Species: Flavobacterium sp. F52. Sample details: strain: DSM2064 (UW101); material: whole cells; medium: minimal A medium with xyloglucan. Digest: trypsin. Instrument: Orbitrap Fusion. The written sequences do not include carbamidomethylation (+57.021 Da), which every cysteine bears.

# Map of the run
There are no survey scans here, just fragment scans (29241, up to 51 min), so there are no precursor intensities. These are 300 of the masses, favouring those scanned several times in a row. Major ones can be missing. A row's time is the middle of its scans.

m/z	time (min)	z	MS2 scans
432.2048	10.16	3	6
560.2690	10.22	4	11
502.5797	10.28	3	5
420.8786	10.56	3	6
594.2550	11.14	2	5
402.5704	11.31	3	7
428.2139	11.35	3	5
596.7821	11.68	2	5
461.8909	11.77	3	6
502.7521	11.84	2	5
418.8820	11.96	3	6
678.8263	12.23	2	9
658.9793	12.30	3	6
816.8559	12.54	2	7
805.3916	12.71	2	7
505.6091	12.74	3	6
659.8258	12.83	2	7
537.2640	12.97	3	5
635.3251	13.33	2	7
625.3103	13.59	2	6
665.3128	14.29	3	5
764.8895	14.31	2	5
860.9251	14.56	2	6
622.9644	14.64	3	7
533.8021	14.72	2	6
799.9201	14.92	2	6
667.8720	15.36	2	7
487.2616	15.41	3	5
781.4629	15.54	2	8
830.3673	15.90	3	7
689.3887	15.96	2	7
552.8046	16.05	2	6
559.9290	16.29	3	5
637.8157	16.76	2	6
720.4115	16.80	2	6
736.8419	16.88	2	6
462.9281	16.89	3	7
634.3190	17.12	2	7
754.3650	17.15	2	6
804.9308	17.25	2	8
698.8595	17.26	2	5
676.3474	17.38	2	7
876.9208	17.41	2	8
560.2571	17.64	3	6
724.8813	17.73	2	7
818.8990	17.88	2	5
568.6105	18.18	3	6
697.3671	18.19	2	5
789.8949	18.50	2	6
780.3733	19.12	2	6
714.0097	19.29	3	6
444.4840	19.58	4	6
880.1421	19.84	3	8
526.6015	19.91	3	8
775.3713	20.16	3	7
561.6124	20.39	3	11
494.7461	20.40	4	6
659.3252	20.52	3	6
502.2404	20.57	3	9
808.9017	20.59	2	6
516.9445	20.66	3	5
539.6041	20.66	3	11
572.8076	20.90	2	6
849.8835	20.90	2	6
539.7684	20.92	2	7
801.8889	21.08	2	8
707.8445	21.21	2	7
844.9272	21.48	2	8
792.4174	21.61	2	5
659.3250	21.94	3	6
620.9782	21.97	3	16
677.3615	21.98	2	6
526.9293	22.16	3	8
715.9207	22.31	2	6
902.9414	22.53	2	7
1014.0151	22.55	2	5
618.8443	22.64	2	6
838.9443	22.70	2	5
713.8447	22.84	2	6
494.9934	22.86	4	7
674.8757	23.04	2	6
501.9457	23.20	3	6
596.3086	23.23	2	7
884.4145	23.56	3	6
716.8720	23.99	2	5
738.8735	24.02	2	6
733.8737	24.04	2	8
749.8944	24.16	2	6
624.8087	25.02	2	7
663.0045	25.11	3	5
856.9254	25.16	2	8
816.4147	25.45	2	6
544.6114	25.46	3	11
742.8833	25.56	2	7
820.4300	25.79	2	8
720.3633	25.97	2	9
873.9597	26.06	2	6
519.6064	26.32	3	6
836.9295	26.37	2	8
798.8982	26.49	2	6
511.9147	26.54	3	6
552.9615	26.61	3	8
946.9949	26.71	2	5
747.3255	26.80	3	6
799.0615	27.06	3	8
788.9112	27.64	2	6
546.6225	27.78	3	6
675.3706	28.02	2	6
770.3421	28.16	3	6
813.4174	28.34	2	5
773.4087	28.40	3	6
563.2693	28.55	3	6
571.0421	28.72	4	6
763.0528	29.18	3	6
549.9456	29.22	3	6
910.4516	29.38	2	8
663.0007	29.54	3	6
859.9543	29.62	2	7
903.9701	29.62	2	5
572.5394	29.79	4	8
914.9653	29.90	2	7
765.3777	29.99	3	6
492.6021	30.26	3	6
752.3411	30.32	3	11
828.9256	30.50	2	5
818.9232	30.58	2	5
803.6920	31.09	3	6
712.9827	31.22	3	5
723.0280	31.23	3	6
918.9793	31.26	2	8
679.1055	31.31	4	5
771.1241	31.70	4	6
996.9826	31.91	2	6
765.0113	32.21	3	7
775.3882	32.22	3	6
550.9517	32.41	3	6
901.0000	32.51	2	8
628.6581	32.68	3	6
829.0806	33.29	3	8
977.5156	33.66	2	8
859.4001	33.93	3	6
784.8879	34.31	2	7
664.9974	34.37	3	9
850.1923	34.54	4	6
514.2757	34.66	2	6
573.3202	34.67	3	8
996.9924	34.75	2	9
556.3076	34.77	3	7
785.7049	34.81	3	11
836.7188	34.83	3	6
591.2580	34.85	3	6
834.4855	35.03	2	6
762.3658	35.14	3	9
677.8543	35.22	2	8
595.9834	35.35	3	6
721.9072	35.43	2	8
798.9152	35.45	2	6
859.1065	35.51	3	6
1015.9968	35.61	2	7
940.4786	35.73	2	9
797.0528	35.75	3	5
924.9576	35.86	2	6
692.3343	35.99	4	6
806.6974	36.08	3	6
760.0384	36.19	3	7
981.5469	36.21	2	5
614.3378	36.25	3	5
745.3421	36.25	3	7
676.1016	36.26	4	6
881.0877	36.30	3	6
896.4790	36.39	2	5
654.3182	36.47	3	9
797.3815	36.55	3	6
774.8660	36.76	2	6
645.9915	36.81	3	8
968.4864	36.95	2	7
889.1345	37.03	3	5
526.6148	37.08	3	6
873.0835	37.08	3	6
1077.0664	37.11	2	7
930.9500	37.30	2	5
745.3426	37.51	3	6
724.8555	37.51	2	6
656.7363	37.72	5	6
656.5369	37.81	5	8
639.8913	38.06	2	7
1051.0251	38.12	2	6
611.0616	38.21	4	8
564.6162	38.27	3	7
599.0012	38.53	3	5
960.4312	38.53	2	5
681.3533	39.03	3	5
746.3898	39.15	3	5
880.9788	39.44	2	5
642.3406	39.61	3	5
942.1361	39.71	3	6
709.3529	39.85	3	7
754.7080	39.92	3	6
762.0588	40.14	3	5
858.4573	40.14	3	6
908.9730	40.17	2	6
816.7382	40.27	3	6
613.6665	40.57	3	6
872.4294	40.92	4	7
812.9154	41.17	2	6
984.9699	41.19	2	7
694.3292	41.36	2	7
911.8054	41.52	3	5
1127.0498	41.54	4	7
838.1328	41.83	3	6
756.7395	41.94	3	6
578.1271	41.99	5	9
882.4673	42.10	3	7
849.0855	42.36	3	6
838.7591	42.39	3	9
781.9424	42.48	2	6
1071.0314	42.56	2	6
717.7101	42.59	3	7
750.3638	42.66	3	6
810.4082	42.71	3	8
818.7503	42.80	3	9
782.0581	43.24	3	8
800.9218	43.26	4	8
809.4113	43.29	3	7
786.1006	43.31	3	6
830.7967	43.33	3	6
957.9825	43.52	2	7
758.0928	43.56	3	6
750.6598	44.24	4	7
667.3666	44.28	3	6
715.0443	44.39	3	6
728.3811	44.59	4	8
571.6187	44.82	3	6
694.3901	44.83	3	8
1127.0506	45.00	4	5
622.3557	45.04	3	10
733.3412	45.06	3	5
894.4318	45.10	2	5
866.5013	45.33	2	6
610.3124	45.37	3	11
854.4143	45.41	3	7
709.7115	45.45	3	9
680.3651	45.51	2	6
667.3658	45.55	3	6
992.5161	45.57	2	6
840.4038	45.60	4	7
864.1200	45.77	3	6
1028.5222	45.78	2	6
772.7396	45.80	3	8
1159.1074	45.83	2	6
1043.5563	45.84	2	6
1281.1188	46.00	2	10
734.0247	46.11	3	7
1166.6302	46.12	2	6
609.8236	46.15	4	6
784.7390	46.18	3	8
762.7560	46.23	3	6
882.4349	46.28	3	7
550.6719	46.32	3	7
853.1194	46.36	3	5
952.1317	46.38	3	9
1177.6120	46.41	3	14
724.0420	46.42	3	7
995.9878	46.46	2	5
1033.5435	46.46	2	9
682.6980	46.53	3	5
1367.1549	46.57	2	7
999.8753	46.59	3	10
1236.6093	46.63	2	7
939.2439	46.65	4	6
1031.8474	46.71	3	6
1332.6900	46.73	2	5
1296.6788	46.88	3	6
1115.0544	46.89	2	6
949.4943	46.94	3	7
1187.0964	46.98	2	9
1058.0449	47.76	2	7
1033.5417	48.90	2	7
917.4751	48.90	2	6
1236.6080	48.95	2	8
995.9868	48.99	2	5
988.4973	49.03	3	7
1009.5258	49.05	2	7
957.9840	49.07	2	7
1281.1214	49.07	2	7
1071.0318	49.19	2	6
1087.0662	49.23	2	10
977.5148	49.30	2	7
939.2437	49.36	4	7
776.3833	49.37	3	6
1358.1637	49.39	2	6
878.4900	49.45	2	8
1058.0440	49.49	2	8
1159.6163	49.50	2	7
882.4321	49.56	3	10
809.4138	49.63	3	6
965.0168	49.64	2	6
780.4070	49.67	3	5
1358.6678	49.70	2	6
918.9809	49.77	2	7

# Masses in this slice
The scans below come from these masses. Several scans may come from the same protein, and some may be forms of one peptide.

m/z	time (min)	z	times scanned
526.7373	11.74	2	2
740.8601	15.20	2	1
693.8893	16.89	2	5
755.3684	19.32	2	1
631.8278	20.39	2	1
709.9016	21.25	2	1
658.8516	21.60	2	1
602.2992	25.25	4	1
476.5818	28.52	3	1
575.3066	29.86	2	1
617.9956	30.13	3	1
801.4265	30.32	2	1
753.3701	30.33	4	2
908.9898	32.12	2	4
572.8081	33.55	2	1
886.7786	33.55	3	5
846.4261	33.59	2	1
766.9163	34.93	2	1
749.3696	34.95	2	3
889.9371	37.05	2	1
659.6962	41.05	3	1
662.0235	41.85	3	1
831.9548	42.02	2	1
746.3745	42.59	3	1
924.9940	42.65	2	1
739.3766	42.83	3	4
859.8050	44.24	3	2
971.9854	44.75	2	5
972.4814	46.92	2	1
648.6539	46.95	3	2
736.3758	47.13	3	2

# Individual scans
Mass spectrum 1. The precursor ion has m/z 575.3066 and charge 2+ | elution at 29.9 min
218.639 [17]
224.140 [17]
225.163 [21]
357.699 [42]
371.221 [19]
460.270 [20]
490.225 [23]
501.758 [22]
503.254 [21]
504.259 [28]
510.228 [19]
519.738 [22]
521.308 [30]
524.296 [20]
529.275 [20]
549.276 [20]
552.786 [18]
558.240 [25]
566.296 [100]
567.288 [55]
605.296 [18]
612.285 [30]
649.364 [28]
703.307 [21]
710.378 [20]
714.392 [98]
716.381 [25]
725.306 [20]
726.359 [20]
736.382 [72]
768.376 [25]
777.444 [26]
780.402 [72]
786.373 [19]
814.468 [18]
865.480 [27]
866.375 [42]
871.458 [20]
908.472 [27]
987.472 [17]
Best hit: QIQMQIFNK
How sure: near certain
Assignments: 521.308 y4, 649.364 y5 +Q, 780.402 y6 +M, 908.472 y7 +Q, 224.140 b2-H2O, 612.285 b5-NH3, 871.458 b7-H2O, 566.296 parent-H2O 2+

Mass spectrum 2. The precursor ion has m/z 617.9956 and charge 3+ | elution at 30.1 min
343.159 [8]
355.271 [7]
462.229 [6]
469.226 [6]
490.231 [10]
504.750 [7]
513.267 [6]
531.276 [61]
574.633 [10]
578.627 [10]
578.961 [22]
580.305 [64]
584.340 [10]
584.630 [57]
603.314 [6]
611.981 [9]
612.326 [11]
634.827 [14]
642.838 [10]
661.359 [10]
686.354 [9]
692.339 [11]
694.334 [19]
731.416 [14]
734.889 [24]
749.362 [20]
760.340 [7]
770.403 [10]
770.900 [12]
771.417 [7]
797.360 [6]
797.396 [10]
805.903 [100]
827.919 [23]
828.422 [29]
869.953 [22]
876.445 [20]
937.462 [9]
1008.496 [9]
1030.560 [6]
Best hit: IKLNDFIADKYPGTEK
How sure: near certain
Assignments: 531.276 y5, 694.334 y6 +Y, 937.462 y8 +DK, 469.226 y8 2+, 1008.496 y9 +A, 504.750 y9 2+, 634.827 y11 2+ +FI, 692.339 y12 2+ +D, 749.362 y13 2+ +N, 805.903 y14 2+ +L, 869.953 y15 2+ +K, 580.305 y15 3+, 355.271 b3 +IKL, 584.340 b5 +ND, 731.416 b6 +F, 1030.560 b9 +IAD, 661.359 b11 2+ +KY, 513.267 y5-H2O, 797.396 y14-NH3 2+, 612.326 parent-NH3 3+, 343.159 internal LND, 490.231 internal LNDF

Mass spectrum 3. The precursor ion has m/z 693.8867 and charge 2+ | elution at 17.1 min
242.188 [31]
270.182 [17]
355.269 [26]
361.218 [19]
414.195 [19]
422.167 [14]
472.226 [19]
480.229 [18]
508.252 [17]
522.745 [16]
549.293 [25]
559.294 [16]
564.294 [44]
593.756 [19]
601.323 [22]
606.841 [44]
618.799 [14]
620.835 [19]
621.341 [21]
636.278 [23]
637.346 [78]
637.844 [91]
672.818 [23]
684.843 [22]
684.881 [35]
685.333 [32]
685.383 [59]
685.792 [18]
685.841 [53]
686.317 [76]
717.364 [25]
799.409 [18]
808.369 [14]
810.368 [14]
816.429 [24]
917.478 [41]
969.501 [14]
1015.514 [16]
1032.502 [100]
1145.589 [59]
Best hit: IKIDTNNQVVSR
How sure: near certain
Assignments: 361.218 y3 +VSR, 816.429 y7, 917.478 y8 +T, 1032.502 y9 +D, 1145.589 y10 +I, 637.346 y11 2+ +K, 242.188 b2 +IK, 355.269 b3 +I, 685.383 b6 +DTN, 799.409 y7-NH3, 564.294 y10-H2O 2+, 684.881 parent-H2O 2+, 637.844 y11 2+ M+1

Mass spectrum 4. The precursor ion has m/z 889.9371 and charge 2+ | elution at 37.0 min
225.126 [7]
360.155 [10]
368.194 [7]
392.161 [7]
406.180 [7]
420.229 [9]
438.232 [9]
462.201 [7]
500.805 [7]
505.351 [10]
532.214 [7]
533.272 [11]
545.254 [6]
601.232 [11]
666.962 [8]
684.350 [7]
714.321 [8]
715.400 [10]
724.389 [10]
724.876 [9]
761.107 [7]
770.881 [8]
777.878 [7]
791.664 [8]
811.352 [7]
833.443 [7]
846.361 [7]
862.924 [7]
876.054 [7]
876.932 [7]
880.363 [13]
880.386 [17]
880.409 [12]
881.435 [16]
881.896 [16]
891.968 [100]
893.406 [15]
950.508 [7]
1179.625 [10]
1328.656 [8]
Best hit: GSTSHMLASVLQEAGYK
How sure: toss-up
Assignments: 438.232 y4, 533.272 y10 2+, 601.232 b6, 714.321 b7 +L, 881.435 parent-NH3 2+

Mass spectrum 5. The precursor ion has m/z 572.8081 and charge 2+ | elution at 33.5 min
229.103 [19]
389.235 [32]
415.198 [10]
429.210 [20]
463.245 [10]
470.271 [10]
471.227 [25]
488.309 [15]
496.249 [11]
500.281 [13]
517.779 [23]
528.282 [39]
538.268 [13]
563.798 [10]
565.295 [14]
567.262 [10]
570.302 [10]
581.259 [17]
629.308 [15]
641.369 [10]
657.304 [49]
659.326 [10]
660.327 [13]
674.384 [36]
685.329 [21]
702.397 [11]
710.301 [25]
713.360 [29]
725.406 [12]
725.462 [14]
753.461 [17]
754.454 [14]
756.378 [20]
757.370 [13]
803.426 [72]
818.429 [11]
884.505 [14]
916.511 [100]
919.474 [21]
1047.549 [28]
Best hit: PMIEWVIEK
How sure: near certain
Assignments: 389.235 y3 +IEK, 488.309 y4 +V, 674.384 y5 +W, 803.426 y6 +E, 916.511 y7 +I, 1047.549 y8 +M, 229.103 b2 +PM, 471.227 b4 +IE, 657.304 b5 +W, 756.378 b6 +V, 629.308 a5, 563.798 parent-H2O 2+, 415.198 internal EWV, 429.210 internal IEW, 528.282 internal IEWV

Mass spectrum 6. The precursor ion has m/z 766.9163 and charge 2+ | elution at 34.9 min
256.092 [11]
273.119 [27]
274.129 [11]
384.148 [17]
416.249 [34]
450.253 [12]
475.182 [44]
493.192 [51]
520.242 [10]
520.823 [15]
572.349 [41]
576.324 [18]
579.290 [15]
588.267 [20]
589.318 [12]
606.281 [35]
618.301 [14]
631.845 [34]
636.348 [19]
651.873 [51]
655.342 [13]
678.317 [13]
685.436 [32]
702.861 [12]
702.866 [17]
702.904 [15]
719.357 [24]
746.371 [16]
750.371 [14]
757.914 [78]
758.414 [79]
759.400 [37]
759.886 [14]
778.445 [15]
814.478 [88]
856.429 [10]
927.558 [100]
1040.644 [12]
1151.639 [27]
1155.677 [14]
Best hit: ETFDIIELRPATK
How sure: near certain
Assignments: 416.249 y4, 572.349 y5 +R, 685.436 y6 +L, 814.478 y7 +E, 927.558 y8 +I, 1040.644 y9 +I, 520.823 y9 2+, 1155.677 y10 +D, 651.873 y11 2+ +F, 493.192 b4, 606.281 b5 +I, 719.357 b6 +I, 475.182 b4-H2O, 588.267 b5-H2O, 757.914 parent-H2O 2+, 758.414 parent-NH3 2+

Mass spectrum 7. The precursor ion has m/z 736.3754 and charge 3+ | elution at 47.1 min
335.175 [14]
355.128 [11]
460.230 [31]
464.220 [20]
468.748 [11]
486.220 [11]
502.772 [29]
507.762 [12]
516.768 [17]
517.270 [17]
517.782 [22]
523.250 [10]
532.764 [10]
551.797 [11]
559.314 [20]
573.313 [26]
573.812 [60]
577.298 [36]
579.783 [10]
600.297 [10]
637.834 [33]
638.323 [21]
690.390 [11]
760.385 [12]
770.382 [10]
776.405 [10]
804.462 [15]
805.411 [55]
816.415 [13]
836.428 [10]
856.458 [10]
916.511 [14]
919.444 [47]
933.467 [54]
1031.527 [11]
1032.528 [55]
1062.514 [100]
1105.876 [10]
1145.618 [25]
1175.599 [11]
Best hit: NSVKEVFDLIEQDIIEGMK
How sure: near certain
Assignments: 335.175 y3 +GMK, 464.220 y4 +E, 577.298 y5 +I, 690.390 y6 +I, 805.411 y7 +D, 933.467 y8 +Q, 1062.514 y9 +E, 1175.599 y10 +I, 919.444 b8, 460.230 b8 2+, 1032.528 b9 +L, 516.768 b9 2+, 1145.618 b10 +I, 573.313 b10 2+, 637.834 b11 2+ +E, 523.250 y9-NH3 2+, 579.783 y10-NH3 2+, 816.415 y14-H2O 2+, 507.762 b9-H2O 2+, 486.220 internal IEQD, 517.270 b9 2+ M+1

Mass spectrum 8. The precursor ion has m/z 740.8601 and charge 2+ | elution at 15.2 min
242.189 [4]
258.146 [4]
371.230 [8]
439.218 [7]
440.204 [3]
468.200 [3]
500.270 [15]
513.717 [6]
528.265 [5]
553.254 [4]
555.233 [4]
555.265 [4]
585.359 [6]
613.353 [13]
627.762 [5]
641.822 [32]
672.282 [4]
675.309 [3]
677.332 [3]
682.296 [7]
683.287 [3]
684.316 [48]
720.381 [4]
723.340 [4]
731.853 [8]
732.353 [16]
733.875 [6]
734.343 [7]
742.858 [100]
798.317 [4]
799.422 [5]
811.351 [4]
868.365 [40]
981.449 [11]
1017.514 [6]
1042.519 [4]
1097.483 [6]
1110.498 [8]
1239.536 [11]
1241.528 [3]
Best hit: IKEEIGEENYEK
How sure: near certain
Assignments: 439.218 y3 +YEK, 553.254 y4 +N, 682.296 y5 +E, 811.351 y6 +E, 868.365 y7 +G, 981.449 y8 +I, 1110.498 y9 +E, 1239.536 y10 +E, 684.316 y11 2+ +K, 242.189 b2 +IK, 371.230 b3 +E, 500.270 b4 +E, 613.353 b5 +I, 799.422 b7 +GE, 1042.519 b9 +EN, 258.146 y2-H2O, 675.309 y11-H2O 2+, 585.359 a5, 731.853 parent-H2O 2+, 732.353 parent-NH3 2+

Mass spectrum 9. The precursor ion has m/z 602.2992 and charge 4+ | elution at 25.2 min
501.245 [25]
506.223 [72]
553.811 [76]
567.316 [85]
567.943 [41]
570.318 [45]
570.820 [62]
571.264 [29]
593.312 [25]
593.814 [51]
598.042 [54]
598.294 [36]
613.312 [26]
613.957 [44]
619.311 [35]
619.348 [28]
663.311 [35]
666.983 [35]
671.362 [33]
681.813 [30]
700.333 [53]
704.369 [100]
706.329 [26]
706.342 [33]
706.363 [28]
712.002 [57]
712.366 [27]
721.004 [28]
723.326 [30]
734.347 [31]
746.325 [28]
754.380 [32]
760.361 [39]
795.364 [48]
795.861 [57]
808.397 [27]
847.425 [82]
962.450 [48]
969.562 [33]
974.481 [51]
Best hit: KYQGIDSPHDYGEVLHTGYVK
How sure: very likely
Assignments: 567.316 y5, 704.369 y6 +H, 567.943 y15 3+, 571.264 b10 2+, 795.364 b14 2+, 613.957 b16 3+ +LH, 721.004 b19 3+ +TGY, 962.450 b17-NH3 2+, 598.042 parent-NH3 4+, 598.294 parent-NH3 4+ M+1, 795.861 b14 2+ M+1

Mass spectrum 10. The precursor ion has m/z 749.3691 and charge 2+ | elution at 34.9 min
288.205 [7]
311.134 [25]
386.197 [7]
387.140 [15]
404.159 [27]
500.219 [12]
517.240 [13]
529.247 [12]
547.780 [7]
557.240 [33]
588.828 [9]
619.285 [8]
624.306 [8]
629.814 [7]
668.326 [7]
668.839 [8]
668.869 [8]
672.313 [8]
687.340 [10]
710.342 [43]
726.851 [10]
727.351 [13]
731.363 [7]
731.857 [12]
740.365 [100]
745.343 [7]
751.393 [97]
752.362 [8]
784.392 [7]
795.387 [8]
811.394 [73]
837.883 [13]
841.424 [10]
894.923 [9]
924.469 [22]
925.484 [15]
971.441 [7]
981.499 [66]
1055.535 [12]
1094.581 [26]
Best hit: QSGMLGLTGYSDLR
How sure: very likely
Protein: Acetate kinase (ackA, A0A444VUM6, Flavobacterium anhuiense)
Assignments: 288.205 y2 +LR, 710.342 y6, 811.394 y7 +T, 924.469 y8 +L, 981.499 y9 +G, 1094.581 y10 +L, 404.159 b4, 517.240 b5 +L, 687.340 b7 +GL, 386.197 y3-NH3, 387.140 b4-NH3, 500.219 b5-NH3, 557.240 b6-NH3, 740.365 parent-H2O 2+

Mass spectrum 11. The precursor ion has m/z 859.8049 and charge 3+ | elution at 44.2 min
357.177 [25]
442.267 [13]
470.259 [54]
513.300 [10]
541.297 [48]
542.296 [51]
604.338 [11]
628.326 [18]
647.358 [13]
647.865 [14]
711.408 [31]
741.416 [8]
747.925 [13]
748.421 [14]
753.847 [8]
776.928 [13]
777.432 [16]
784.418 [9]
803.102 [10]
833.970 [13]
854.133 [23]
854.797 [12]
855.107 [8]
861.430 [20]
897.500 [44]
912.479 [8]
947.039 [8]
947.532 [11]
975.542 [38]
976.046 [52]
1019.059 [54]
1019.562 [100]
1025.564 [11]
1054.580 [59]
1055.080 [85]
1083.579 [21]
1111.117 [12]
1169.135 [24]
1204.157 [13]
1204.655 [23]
Best hit: GLADLASGVQLMKPIPNLDELLNR
How sure: near certain
Assignments: 1083.579 y9, 542.296 y9 2+, 647.358 y11 2+ +PI, 711.408 y12 2+ +K, 776.928 y13 2+ +M, 897.500 y15 2+ +QL, 947.039 y16 2+ +V, 975.542 y17 2+ +G, 1019.059 y18 2+ +S, 1054.580 y19 2+ +A, 1111.117 y20 2+ +L, 1204.157 y22 2+ +AD, 803.102 y22 3+, 357.177 b4, 470.259 b5 +L, 541.297 b6 +A, 628.326 b7 +S, 784.418 b9 +GV, 912.479 b10 +Q, 1025.564 b11 +L, 747.925 b15 2+, 442.267 a5, 513.300 a6, 854.133 parent-NH3 3+, 647.865 y11 2+ M+1, 748.421 b15 2+ M+1, 777.432 y13 2+ M+1, 947.532 y16 2+ M+1, 976.046 y17 2+ M+1, 1019.562 y18 2+ M+1, 1055.080 y19 2+ M+1, 1204.655 y22 2+ M+1

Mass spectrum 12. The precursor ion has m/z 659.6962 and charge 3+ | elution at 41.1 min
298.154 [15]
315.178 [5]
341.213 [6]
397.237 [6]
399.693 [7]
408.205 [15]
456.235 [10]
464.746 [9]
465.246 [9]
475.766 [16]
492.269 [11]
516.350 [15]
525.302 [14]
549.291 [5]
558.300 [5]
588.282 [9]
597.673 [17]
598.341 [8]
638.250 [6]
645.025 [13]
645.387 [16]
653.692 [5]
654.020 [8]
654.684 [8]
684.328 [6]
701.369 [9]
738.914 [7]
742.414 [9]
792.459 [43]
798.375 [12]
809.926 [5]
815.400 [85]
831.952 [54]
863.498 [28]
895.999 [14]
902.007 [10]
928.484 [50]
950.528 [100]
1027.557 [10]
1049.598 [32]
Best hit: WKGESLNIVSAFEALGKK
How sure: near certain
Protein: Dihydroxy-acid dehydratase (ilvD, A0AAC9D341, Flavobacterium anhuiense)
Assignments: 516.350 y5, 645.387 y6 +E, 792.459 y7 +F, 863.498 y8 +A, 950.528 y9 +S, 475.766 y9 2+, 1049.598 y10 +V, 525.302 y10 2+, 738.914 y14 2+, 831.952 y16 2+ +GE, 895.999 y17 2+ +K, 597.673 y17 3+, 315.178 b2 +WK, 588.282 b5 +GES, 701.369 b6 +L, 815.400 b7 +N, 408.205 b7 2+, 928.484 b8 +I, 464.746 b8 2+, 1027.557 b9 +V, 298.154 b2-NH3, 684.328 b6-NH3, 798.375 b7-NH3, 399.693 b7-NH3 2+, 456.235 b8-NH3 2+, 549.291 b10-NH3 2+, 653.692 parent-H2O 3+, 654.020 parent-NH3 3+, 465.246 b8 2+ M+1

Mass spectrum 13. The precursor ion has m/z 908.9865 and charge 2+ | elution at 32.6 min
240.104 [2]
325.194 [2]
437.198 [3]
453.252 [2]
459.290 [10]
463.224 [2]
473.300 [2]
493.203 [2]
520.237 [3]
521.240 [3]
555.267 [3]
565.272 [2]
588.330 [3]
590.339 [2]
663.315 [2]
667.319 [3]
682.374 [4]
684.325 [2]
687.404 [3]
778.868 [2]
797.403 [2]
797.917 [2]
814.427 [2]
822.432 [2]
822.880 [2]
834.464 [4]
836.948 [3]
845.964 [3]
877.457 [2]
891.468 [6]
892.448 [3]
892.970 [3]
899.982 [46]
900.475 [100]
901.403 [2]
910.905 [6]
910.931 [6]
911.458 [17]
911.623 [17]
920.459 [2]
Best hit: QPVETEISVFVEPSKK
How sure: near certain
Assignments: 459.290 y4, 588.330 y5 +E, 687.404 y6 +V, 834.464 y7 +F, 682.374 y12 2+, 555.267 b5, 684.325 b6 +E, 797.403 b7 +I, 437.198 b4-NH3, 899.982 parent-H2O 2+, 900.475 parent-NH3 2+

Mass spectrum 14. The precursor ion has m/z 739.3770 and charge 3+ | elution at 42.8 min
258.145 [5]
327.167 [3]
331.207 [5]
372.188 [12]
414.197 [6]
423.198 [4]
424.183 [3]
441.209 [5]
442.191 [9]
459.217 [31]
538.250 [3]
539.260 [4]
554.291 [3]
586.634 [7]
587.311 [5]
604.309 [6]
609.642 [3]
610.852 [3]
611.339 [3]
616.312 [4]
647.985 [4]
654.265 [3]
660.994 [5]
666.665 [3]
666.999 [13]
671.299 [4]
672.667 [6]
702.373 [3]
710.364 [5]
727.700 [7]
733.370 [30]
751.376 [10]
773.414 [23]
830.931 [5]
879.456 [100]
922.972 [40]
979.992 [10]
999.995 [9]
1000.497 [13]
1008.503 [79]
Best hit: SLGNSPDPLDLIDKFSADGVR
How sure: near certain
Assignments: 331.207 y3 +GVR, 604.309 y6 +SAD, 751.376 y7 +F, 879.456 y8 +K, 554.291 y10 2+ +ID, 773.414 y14 2+, 830.931 y15 2+ +D, 922.972 y17 2+ +SP, 979.992 y18 2+ +N, 1008.503 y19 2+ +G, 672.667 y19 3+, 710.364 y20 3+ +L, 258.145 b3 +SLG, 372.188 b4 +N, 459.217 b5 +S, 671.299 b7 +PD, 733.370 b14 2+, 999.995 y19-NH3 2+, 441.209 b5-H2O, 442.191 b5-NH3, 654.265 b7-NH3, 538.250 internal PDPLD, 1000.497 y19-NH3 2+ M+1

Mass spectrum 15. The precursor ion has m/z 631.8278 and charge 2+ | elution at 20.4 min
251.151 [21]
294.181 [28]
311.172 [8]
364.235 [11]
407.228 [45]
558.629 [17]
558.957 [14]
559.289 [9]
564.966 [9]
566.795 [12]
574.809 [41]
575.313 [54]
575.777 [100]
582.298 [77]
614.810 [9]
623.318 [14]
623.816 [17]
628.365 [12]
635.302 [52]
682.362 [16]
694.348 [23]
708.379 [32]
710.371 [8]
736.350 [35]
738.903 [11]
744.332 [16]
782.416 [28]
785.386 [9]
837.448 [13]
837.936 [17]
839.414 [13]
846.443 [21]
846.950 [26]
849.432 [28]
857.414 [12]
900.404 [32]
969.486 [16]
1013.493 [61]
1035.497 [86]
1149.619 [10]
Best hit: VKGEITPEDFK
How sure: very likely
Protein: Dihydroxy-acid dehydratase (ilvD, A0AAC9D341, Flavobacterium anhuiense)
Assignments: 294.181 y2 +FK, 635.302 y5 +PED, 736.350 y6 +T, 849.432 y7 +I, 1035.497 y9 +GE, 582.298 y10 2+ +K, 628.365 b6, 969.486 b9 +PED, 623.318 parent-NH3 2+, 623.816 parent-NH3 2+ M+1

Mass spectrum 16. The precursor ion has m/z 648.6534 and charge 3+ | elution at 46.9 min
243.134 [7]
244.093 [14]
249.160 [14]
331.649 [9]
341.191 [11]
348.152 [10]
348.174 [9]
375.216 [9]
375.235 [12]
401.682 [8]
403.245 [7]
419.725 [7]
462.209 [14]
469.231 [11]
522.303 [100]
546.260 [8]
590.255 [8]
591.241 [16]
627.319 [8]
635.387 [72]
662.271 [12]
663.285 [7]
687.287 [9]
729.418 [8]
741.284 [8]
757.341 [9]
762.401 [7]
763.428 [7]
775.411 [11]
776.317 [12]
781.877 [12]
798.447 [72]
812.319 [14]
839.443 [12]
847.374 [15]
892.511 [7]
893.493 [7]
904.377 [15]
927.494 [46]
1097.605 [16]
Best hit: N(deam)QFAEANAGLEYLFSLR
How sure: very likely
Lower-ranked matches: NQ(deam)FAEANAGLEYLFSLR [long shot]
Assignments for the first candidate: 375.235 y3 +SLR, 522.303 y4 +F, 635.387 y5 +L, 798.447 y6 +Y, 927.494 y7 +E, 1097.605 y9 +GL, 244.093 b2 +N(deam)Q, 591.241 b5 +FAE, 662.271 b6 +A, 776.317 b7 +N, 904.377 b9 +AG, 243.134 internal LE, 348.152 internal FAE

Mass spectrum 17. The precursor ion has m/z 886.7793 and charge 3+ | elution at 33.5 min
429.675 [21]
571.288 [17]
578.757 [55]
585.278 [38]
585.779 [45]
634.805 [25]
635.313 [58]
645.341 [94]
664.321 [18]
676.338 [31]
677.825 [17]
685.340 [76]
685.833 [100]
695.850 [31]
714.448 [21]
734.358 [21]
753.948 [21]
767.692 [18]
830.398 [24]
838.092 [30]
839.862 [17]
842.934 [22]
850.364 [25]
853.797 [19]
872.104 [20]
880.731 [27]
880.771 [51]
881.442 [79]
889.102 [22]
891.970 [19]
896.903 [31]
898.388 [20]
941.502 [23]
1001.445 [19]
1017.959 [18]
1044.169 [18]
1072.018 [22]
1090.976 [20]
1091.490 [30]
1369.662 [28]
Best hit: FSGGSHGFVVGHVTPEAYDGGGIALVK
How sure: very likely
Protein: Dihydroxy-acid dehydratase (ilvD, A0AAC9D341, Flavobacterium anhuiense)
Assignments: 714.448 y8, 645.341 y13 2+, 891.970 y18 2+, 941.502 y19 2+ +V, 585.278 b12 2+, 634.805 b13 2+ +V, 1369.662 b14 +T, 685.340 b14 2+, 1001.445 b20 2+, 676.338 b14-H2O 2+, 880.771 parent-H2O 3+, 585.779 b12 2+ M+1

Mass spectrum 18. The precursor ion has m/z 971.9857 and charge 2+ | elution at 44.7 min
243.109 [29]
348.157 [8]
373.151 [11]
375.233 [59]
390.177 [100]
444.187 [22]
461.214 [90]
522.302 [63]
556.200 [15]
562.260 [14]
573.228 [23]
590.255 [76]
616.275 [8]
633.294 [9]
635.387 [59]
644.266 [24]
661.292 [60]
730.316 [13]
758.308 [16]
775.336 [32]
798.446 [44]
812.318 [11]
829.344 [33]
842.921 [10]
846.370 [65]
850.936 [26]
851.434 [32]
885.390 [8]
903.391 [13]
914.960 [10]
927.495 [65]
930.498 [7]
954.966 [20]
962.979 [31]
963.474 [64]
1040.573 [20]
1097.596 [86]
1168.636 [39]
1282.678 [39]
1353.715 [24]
Against scan 16, this peptide measures about 0.98 Da lighter. The peaks in common include scan 16's y3, y4, y5, y6, y7 and y9. Shifted by that mass: scan 16's b2 to 243.109, b5 to 590.255, b6 to 661.292, b7 to 775.336, b9 to 903.391.
Best hit: NQFAEANAGLEYLFSLR
How sure: near certain
Assignments: 375.233 y3 +SLR, 522.302 y4 +F, 635.387 y5 +L, 798.446 y6 +Y, 927.495 y7 +E, 1040.573 y8 +L, 1097.596 y9 +G, 1168.636 y10 +A, 1282.678 y11 +N, 1353.715 y12 +A, 850.936 y15 2+ +FAE, 914.960 y16 2+ +Q, 243.109 b2 +NQ, 390.177 b3 +F, 461.214 b4 +A, 590.255 b5 +E, 661.292 b6 +A, 775.336 b7 +N, 846.370 b8 +A, 903.391 b9 +G, 373.151 b3-NH3, 444.187 b4-NH3, 573.228 b5-NH3, 644.266 b6-NH3, 758.308 b7-NH3, 829.344 b8-NH3, 885.390 b9-H2O, 562.260 a5, 633.294 a6, 962.979 parent-H2O 2+, 963.474 parent-NH3 2+, 348.157 internal FAE, 851.434 y15 2+ M+1

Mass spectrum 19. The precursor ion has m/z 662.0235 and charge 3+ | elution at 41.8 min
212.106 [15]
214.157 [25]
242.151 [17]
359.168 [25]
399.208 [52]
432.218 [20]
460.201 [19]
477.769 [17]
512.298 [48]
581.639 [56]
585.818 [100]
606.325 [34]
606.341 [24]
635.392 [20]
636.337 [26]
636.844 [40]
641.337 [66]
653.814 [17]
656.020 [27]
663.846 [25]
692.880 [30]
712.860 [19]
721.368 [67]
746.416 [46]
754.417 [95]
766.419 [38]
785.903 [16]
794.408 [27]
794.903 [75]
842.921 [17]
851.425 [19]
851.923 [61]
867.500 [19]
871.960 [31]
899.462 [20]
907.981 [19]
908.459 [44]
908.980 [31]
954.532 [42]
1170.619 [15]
Best hit: QLPNFITPDVSHLTVFR
How sure: very likely
Assignments: 635.392 y5, 1170.619 y10, 585.818 y10 2+, 636.337 y11 2+ +T, 692.880 y12 2+ +I, 766.419 y13 2+ +F, 871.960 y15 2+ +PN, 242.151 b2 +QL, 214.157 a2, 656.020 parent-H2O 3+, 359.168 internal PNF, 636.844 y11 2+ M+1
Probably co-isolated: AVLNFNDSGLSILEISHR (3+), giving 399.208 y3, 641.337 y5, 754.417 y6, 867.500 y7, 954.532 y8

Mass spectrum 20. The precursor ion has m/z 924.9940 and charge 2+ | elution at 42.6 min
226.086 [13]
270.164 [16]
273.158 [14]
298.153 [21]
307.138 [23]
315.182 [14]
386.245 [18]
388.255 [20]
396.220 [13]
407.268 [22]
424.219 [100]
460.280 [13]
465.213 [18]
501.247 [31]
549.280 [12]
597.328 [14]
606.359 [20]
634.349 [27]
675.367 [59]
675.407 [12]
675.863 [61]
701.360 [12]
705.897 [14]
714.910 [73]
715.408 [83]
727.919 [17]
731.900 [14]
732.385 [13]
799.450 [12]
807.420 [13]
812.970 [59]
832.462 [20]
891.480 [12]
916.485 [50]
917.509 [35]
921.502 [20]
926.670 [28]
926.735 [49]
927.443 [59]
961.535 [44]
Relative to scan 12, this peptide measures about 128.09 Da lighter. Recurring here: scan 12's b2 and b6. Moved by the same mass: that scan's y5 to 388.255 (y4 here), y10 to 921.502 (y9 here).
Best hit: WKGESLNIVSAFEALGK
How sure: very likely
Protein: Dihydroxy-acid dehydratase (ilvD, A0AAC9D341, Flavobacterium anhuiense)
Assignments: 388.255 y4, 921.502 y9, 315.182 b2 +WK, 501.247 b4 +GE, 701.360 b6 +SL, 298.153 b2-NH3, 549.280 b10-NH3 2+, 916.485 parent-NH3 2+

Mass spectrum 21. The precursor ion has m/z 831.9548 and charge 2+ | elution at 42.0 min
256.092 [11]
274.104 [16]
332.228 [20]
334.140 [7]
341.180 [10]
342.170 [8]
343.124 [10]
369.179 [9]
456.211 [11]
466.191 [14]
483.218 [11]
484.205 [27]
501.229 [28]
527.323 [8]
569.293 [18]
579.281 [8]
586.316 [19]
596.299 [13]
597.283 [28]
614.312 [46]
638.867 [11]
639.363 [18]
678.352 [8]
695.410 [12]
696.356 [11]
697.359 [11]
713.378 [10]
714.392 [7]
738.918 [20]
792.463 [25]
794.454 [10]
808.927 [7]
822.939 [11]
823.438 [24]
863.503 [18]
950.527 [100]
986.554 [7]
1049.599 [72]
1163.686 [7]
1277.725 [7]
Compared with scan 12, the neutral mass is about 314.17 Da lighter. Shared peaks include scan 12's y7, y8, y9, y10 and y14 2+. Shifted by that mass: scan 12's b5 to 274.104 (b3 here), b7 to 501.229 (b5 here), b8 to 614.312 (b6 here), b9 to 713.378 (b7 here).
Best hit: GESLNIVSAFEALGKK
How sure: near certain
Protein: Dihydroxy-acid dehydratase (ilvD, A0AAC9D341, Flavobacterium anhuiense)
Assignments: 332.228 y3 +GKK, 792.463 y7, 863.503 y8 +A, 950.527 y9 +S, 1049.599 y10 +V, 638.867 y12 2+ +NI, 695.410 y13 2+ +L, 738.918 y14 2+ +S, 274.104 b3 +GES, 501.229 b5 +LN, 614.312 b6 +I, 713.378 b7 +V, 794.454 y15-H2O 2+, 256.092 b3-H2O, 369.179 b4-H2O, 483.218 b5-H2O, 484.205 b5-NH3, 596.299 b6-H2O, 597.283 b6-NH3, 696.356 b7-NH3, 586.316 a6, 822.939 parent-H2O 2+, 823.438 parent-NH3 2+

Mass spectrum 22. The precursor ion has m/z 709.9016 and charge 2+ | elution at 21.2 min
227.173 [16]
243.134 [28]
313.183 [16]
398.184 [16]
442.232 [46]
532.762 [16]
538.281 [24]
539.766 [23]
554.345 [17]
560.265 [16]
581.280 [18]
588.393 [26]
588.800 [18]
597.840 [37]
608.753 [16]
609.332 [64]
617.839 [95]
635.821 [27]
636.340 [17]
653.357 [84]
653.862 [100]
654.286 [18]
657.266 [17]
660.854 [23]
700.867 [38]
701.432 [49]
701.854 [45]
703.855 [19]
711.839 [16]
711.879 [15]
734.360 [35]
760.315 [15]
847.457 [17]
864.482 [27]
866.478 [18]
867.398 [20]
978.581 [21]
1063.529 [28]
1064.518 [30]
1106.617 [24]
Best hit: IAQELYNQALKK
How sure: near certain
Assignments: 701.432 y6, 864.482 y7 +Y, 1106.617 y9 +EL, 617.839 y10 2+ +Q, 653.357 y11 2+ +A, 313.183 b3 +IAQ, 442.232 b4 +E, 847.457 y7-NH3, 609.332 y10-NH3 2+, 538.281 b5-NH3, 653.862 y11 2+ M+1

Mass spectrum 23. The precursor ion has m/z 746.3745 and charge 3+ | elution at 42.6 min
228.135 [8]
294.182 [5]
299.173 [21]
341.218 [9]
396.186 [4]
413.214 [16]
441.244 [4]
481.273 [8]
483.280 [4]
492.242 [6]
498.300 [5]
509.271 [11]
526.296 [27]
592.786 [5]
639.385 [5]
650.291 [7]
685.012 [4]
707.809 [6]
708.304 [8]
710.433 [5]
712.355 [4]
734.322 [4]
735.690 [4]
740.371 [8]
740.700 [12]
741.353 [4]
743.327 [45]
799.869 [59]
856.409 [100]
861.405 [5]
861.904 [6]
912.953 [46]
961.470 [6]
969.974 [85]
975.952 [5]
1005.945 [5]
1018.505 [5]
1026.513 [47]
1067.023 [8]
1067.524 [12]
Best hit: NALNILLADDDEDDRLFFK
How sure: near certain
Assignments: 294.182 y2 +FK, 441.244 y3 +F, 710.433 y5 +RL, 592.786 y9 2+, 650.291 y10 2+ +D, 707.809 y11 2+ +D, 743.327 y12 2+ +A, 799.869 y13 2+ +L, 856.409 y14 2+ +L, 912.953 y15 2+ +I, 969.974 y16 2+ +N, 1026.513 y17 2+ +L, 299.173 b3 +NAL, 413.214 b4 +N, 526.296 b5 +I, 639.385 b6 +L, 734.322 y12-H2O 2+, 961.470 y16-NH3 2+, 396.186 b4-NH3, 509.271 b5-NH3, 498.300 a5, 740.371 parent-H2O 3+, 740.700 parent-NH3 3+, 228.135 internal LN, 341.218 internal LNI

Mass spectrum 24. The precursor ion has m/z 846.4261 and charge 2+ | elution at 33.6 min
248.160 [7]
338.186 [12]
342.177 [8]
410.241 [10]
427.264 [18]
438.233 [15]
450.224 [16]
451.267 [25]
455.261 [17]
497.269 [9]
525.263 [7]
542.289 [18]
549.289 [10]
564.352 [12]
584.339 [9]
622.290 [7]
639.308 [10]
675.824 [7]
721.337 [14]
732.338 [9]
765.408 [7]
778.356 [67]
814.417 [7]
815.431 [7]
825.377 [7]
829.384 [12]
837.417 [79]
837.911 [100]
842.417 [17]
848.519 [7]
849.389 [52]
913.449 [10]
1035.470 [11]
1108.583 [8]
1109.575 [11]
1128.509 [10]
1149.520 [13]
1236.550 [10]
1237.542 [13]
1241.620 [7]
Best hit: HSLLLNNTFNTFDR
How sure: toss-up
Assignments: 1128.509 y9, 338.186 b3 +HSL, 451.267 b4 +L, 564.352 b5 +L, 438.233 b8-H2O 2+, 837.417 parent-H2O 2+, 837.911 parent-NH3 2+
Probably co-isolated: GGLNLSNWAGGDVSDTK (2+), giving 248.160 y2, 342.177 b4, 455.261 b5, 542.289 b6, 549.289 y5, 721.337 y7, 778.356 y8, 842.417 b8, 913.449 b9, 1035.470 y10, 1149.520 y11, 1236.550 y12

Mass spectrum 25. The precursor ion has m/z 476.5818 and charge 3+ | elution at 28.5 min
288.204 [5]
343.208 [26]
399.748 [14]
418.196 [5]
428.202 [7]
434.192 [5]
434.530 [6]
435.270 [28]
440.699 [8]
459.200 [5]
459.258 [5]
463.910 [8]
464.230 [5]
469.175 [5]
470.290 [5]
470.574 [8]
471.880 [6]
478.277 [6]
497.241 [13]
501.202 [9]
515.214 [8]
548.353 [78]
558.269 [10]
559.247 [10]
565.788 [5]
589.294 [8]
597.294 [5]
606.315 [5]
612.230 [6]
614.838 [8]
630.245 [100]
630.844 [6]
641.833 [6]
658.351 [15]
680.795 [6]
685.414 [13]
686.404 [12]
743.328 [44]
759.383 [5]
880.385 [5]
Best hit: ERNDDIHLLFR
How sure: near certain
Protein: Sigma-54 dependent transcription regulator (NU08_1368, A0A444W1F0, Flavobacterium anhuiense)
Assignments: 435.270 y3 +LFR, 548.353 y4 +L, 685.414 y5 +H, 343.208 y5 2+, 399.748 y6 2+ +I, 515.214 b4, 630.245 b5 +D, 743.328 b6 +I, 880.385 b7 +H, 440.699 b7 2+, 497.241 b8 2+ +L, 612.230 b5-H2O, 470.574 parent-H2O 3+, 501.202 internal RNDD

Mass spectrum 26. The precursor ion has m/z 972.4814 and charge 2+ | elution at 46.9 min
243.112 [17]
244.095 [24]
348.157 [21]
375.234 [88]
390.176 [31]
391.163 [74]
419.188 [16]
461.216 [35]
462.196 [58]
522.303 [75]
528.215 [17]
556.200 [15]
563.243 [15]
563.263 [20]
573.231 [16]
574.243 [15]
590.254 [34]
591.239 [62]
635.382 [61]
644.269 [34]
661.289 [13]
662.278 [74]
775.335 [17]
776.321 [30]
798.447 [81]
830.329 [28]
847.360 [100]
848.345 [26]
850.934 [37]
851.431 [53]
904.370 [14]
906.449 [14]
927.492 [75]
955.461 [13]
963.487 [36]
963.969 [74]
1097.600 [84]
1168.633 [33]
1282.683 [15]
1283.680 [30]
The same neutral mass as scan 16, at another charge and at about the same time. Recurring here: scan 16's b7, b9, y3, y4, y5, y6, y7 and y9.
Best hit: N(deam)QFAEANAGLEYLFSLR
How sure: near certain
Assignments: 375.234 y3 +SLR, 522.303 y4 +F, 635.382 y5 +L, 798.447 y6 +Y, 927.492 y7 +E, 1097.600 y9 +GL, 1168.633 y10 +A, 1282.683 y11 +N, 850.934 y15 2+, 244.095 b2 +N(deam)Q, 391.163 b3 +F, 462.196 b4 +A, 591.239 b5 +E, 662.278 b6 +A, 776.321 b7 +N, 847.360 b8 +A, 904.370 b9 +G, 906.449 y16-NH3 2+, 573.231 b5-H2O, 644.269 b6-H2O, 830.329 b8-NH3, 563.243 a5, 963.969 parent-NH3 2+, 348.157 internal FAE, 851.431 y15 2+ M+1

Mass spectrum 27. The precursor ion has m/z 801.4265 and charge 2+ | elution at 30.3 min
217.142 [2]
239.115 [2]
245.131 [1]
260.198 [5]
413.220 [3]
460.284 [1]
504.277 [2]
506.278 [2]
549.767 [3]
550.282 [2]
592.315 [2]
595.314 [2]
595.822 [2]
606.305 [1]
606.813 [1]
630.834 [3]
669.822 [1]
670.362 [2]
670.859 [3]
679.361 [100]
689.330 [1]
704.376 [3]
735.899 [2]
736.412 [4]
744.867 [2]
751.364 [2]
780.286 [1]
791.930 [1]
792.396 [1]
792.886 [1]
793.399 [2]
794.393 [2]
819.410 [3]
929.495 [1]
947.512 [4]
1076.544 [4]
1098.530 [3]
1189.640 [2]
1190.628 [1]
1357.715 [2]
Best hit: MIPAIEKDSLEDIK
How sure: near certain
Assignments: 260.198 y2 +IK, 704.376 y6, 819.410 y7 +D, 947.512 y8 +K, 1076.544 y9 +E, 1189.640 y10 +I, 595.314 y10 2+, 630.834 y11 2+ +A, 1357.715 y12 +P, 679.361 y12 2+, 735.899 y13 2+ +I, 245.131 b2 +MI, 413.220 b4 +PA, 929.495 y8-H2O, 670.362 y12-H2O 2+, 670.859 y12-NH3 2+

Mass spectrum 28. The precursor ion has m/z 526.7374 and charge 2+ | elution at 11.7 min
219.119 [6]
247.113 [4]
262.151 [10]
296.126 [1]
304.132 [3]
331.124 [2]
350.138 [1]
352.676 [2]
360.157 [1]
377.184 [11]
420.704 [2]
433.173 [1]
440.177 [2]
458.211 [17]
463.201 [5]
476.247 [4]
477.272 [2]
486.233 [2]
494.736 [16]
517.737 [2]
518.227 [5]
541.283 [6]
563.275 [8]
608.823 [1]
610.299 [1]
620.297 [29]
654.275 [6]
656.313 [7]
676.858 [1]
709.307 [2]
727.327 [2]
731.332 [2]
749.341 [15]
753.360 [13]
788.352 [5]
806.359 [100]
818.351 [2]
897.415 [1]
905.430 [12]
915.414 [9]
Best hit: M(ox)VGEGSVDSR
How sure: near certain
Assignments: 262.151 y2 +SR, 377.184 y3 +D, 476.247 y4 +V, 563.275 y5 +S, 620.297 y6 +G, 749.341 y7 +E, 806.359 y8 +G, 905.430 y9 +V, 247.113 b2 +M(ox)V, 304.132 b3 +G, 433.173 b4 +E, 360.157 y3-NH3, 731.332 y7-H2O, 788.352 y8-H2O, 727.327 b8-CH4SO, 219.119 a2, 494.736 parent-CH4SO 2+, 517.737 parent-H2O 2+, 518.227 parent-NH3 2+, 331.124 internal GEGS

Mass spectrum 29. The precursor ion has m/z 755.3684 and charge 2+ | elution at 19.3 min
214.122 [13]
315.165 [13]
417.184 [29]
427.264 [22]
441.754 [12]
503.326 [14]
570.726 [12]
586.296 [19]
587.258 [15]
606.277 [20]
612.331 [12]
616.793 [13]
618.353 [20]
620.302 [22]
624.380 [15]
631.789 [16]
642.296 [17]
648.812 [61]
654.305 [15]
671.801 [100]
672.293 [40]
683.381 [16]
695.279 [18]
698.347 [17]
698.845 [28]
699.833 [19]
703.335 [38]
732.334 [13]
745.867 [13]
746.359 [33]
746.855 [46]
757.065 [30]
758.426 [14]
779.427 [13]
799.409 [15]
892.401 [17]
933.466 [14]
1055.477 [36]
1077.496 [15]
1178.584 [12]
Best hit: NVGALYHTASYADK
How sure: very likely
Assignments: 654.305 y6, 892.401 y8 +HT, 1055.477 y9 +Y, 620.302 y11 2+ +AL, 648.812 y12 2+ +G, 698.347 y13 2+ +V, 214.122 b2 +NV, 315.165 y3-H2O, 746.359 parent-H2O 2+, 746.855 parent-NH3 2+, 698.845 y13 2+ M+1

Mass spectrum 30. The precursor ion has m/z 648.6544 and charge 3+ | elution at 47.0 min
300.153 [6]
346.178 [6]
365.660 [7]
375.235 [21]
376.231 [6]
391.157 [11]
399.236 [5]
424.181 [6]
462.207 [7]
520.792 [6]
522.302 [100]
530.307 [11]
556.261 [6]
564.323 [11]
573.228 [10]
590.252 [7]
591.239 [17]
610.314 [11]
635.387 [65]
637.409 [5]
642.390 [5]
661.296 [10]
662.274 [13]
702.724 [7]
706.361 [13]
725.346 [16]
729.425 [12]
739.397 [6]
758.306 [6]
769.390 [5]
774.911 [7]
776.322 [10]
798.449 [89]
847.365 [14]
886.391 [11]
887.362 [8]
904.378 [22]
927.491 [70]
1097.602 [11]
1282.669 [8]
The same precursor as scan 16 and at about the same time. Shared peaks include scan 16's b7, b9, y3, y4, y5, y6, y7 and y9.
Best hit: N(deam)QFAEANAGLEYLFSLR
How sure: very likely
Lower-ranked matches: NQ(deam)FAEANAGLEYLFSLR [long shot]
Assignments for the first candidate: 375.235 y3 +SLR, 522.302 y4 +F, 635.387 y5 +L, 798.449 y6 +Y, 927.491 y7 +E, 520.792 y8 2+ +L, 1097.602 y9 +G, 1282.669 y11 +NA, 610.314 y16 3+, 391.157 b3 +N(deam)QF, 591.239 b5 +AE, 662.274 b6 +A, 776.322 b7 +N, 847.365 b8 +A, 904.378 b9 +G, 573.228 b5-H2O, 758.306 b7-H2O, 887.362 b9-NH3, 300.153 internal GLE

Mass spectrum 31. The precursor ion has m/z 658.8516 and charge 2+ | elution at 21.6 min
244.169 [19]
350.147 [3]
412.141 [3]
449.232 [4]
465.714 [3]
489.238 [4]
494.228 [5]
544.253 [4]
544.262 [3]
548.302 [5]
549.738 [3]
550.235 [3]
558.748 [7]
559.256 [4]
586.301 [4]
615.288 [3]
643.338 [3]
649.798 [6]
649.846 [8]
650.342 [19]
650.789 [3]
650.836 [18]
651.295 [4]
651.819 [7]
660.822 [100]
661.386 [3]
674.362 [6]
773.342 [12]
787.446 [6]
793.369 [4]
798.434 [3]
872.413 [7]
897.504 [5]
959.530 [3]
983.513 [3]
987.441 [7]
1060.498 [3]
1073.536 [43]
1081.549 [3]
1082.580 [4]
Best hit: QRFEIIGNDPK
How sure: very likely
Protein: Sigma-54 dependent transcription regulator (NU08_1368, A0A444W1F0, Flavobacterium anhuiense)
Assignments: 244.169 y2 +PK, 643.338 y6, 674.362 b5, 787.446 b6 +I, 1073.536 b9 +GND, 544.253 b4-NH3, 649.846 parent-H2O 2+, 650.342 parent-NH3 2+

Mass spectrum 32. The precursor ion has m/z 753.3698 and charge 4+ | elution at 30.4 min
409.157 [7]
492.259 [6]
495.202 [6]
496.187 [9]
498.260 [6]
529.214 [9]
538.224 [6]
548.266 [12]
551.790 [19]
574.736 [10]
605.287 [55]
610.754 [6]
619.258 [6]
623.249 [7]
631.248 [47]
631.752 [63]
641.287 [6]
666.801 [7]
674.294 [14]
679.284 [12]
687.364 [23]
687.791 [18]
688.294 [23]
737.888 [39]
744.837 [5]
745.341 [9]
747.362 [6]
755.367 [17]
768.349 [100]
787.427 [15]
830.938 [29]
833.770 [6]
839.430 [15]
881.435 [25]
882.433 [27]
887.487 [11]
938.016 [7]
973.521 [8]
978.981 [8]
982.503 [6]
Best hit: not identified

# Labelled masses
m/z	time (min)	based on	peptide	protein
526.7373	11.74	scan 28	M(ox)VGEGSVDSR	-
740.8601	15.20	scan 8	IKEEIGEENYEK	-
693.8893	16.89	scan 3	IKIDTNNQVVSR	-
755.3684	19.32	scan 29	NVGALYHTASYADK	-
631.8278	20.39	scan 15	VKGEITPEDFK	ilvD
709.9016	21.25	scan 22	IAQELYNQALKK	-
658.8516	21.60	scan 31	QRFEIIGNDPK	Sigma-54 dependent transcription regulator (A0A444W1F0)
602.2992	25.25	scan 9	KYQGIDSPHDYGEVLHTGYVK	-
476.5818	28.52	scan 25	ERNDDIHLLFR	Sigma-54 dependent transcription regulator (A0A444W1F0)
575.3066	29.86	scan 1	QIQMQIFNK	-
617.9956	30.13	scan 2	IKLNDFIADKYPGTEK	-
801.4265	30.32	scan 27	MIPAIEKDSLEDIK	-
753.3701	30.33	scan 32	not assigned	-
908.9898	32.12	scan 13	QPVETEISVFVEPSKK	-
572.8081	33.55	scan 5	PMIEWVIEK	-
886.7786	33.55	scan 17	FSGGSHGFVVGHVTPEAYDGGGIALVK	ilvD
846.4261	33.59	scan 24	HSLLLNNTFNTFDR (uncertain)	-
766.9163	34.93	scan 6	ETFDIIELRPATK	-
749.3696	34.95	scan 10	QSGMLGLTGYSDLR	ackA
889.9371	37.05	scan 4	GSTSHMLASVLQEAGYK (uncertain)	-
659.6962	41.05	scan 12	WKGESLNIVSAFEALGKK	ilvD
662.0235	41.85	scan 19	QLPNFITPDVSHLTVFR	-
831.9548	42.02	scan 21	GESLNIVSAFEALGKK	ilvD
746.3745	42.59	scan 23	NALNILLADDDEDDRLFFK	-
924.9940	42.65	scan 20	WKGESLNIVSAFEALGK	ilvD
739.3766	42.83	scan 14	SLGNSPDPLDLIDKFSADGVR	-
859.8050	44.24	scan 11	GLADLASGVQLMKPIPNLDELLNR	-
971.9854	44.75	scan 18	NQFAEANAGLEYLFSLR	-
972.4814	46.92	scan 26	N(deam)QFAEANAGLEYLFSLR	-
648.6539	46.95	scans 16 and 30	N(deam)QFAEANAGLEYLFSLR (site uncertain)	-
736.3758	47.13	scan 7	NSVKEVFDLIEQDIIEGMK	-

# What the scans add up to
- Scans 12, 15, 17, 20 and 21: 5 peptides of Dihydroxy-acid dehydratase (ilvD, A0AAC9D341, Flavobacterium anhuiense). These scans cover residues 154-182 and 471-497 of its 557 residues.
- Scans 25 and 31: 2 peptides of Sigma-54 dependent transcription regulator (NU08_1368, A0A444W1F0, Flavobacterium anhuiense). These scans cover residues 22-32 and 199-209 of its 432 residues.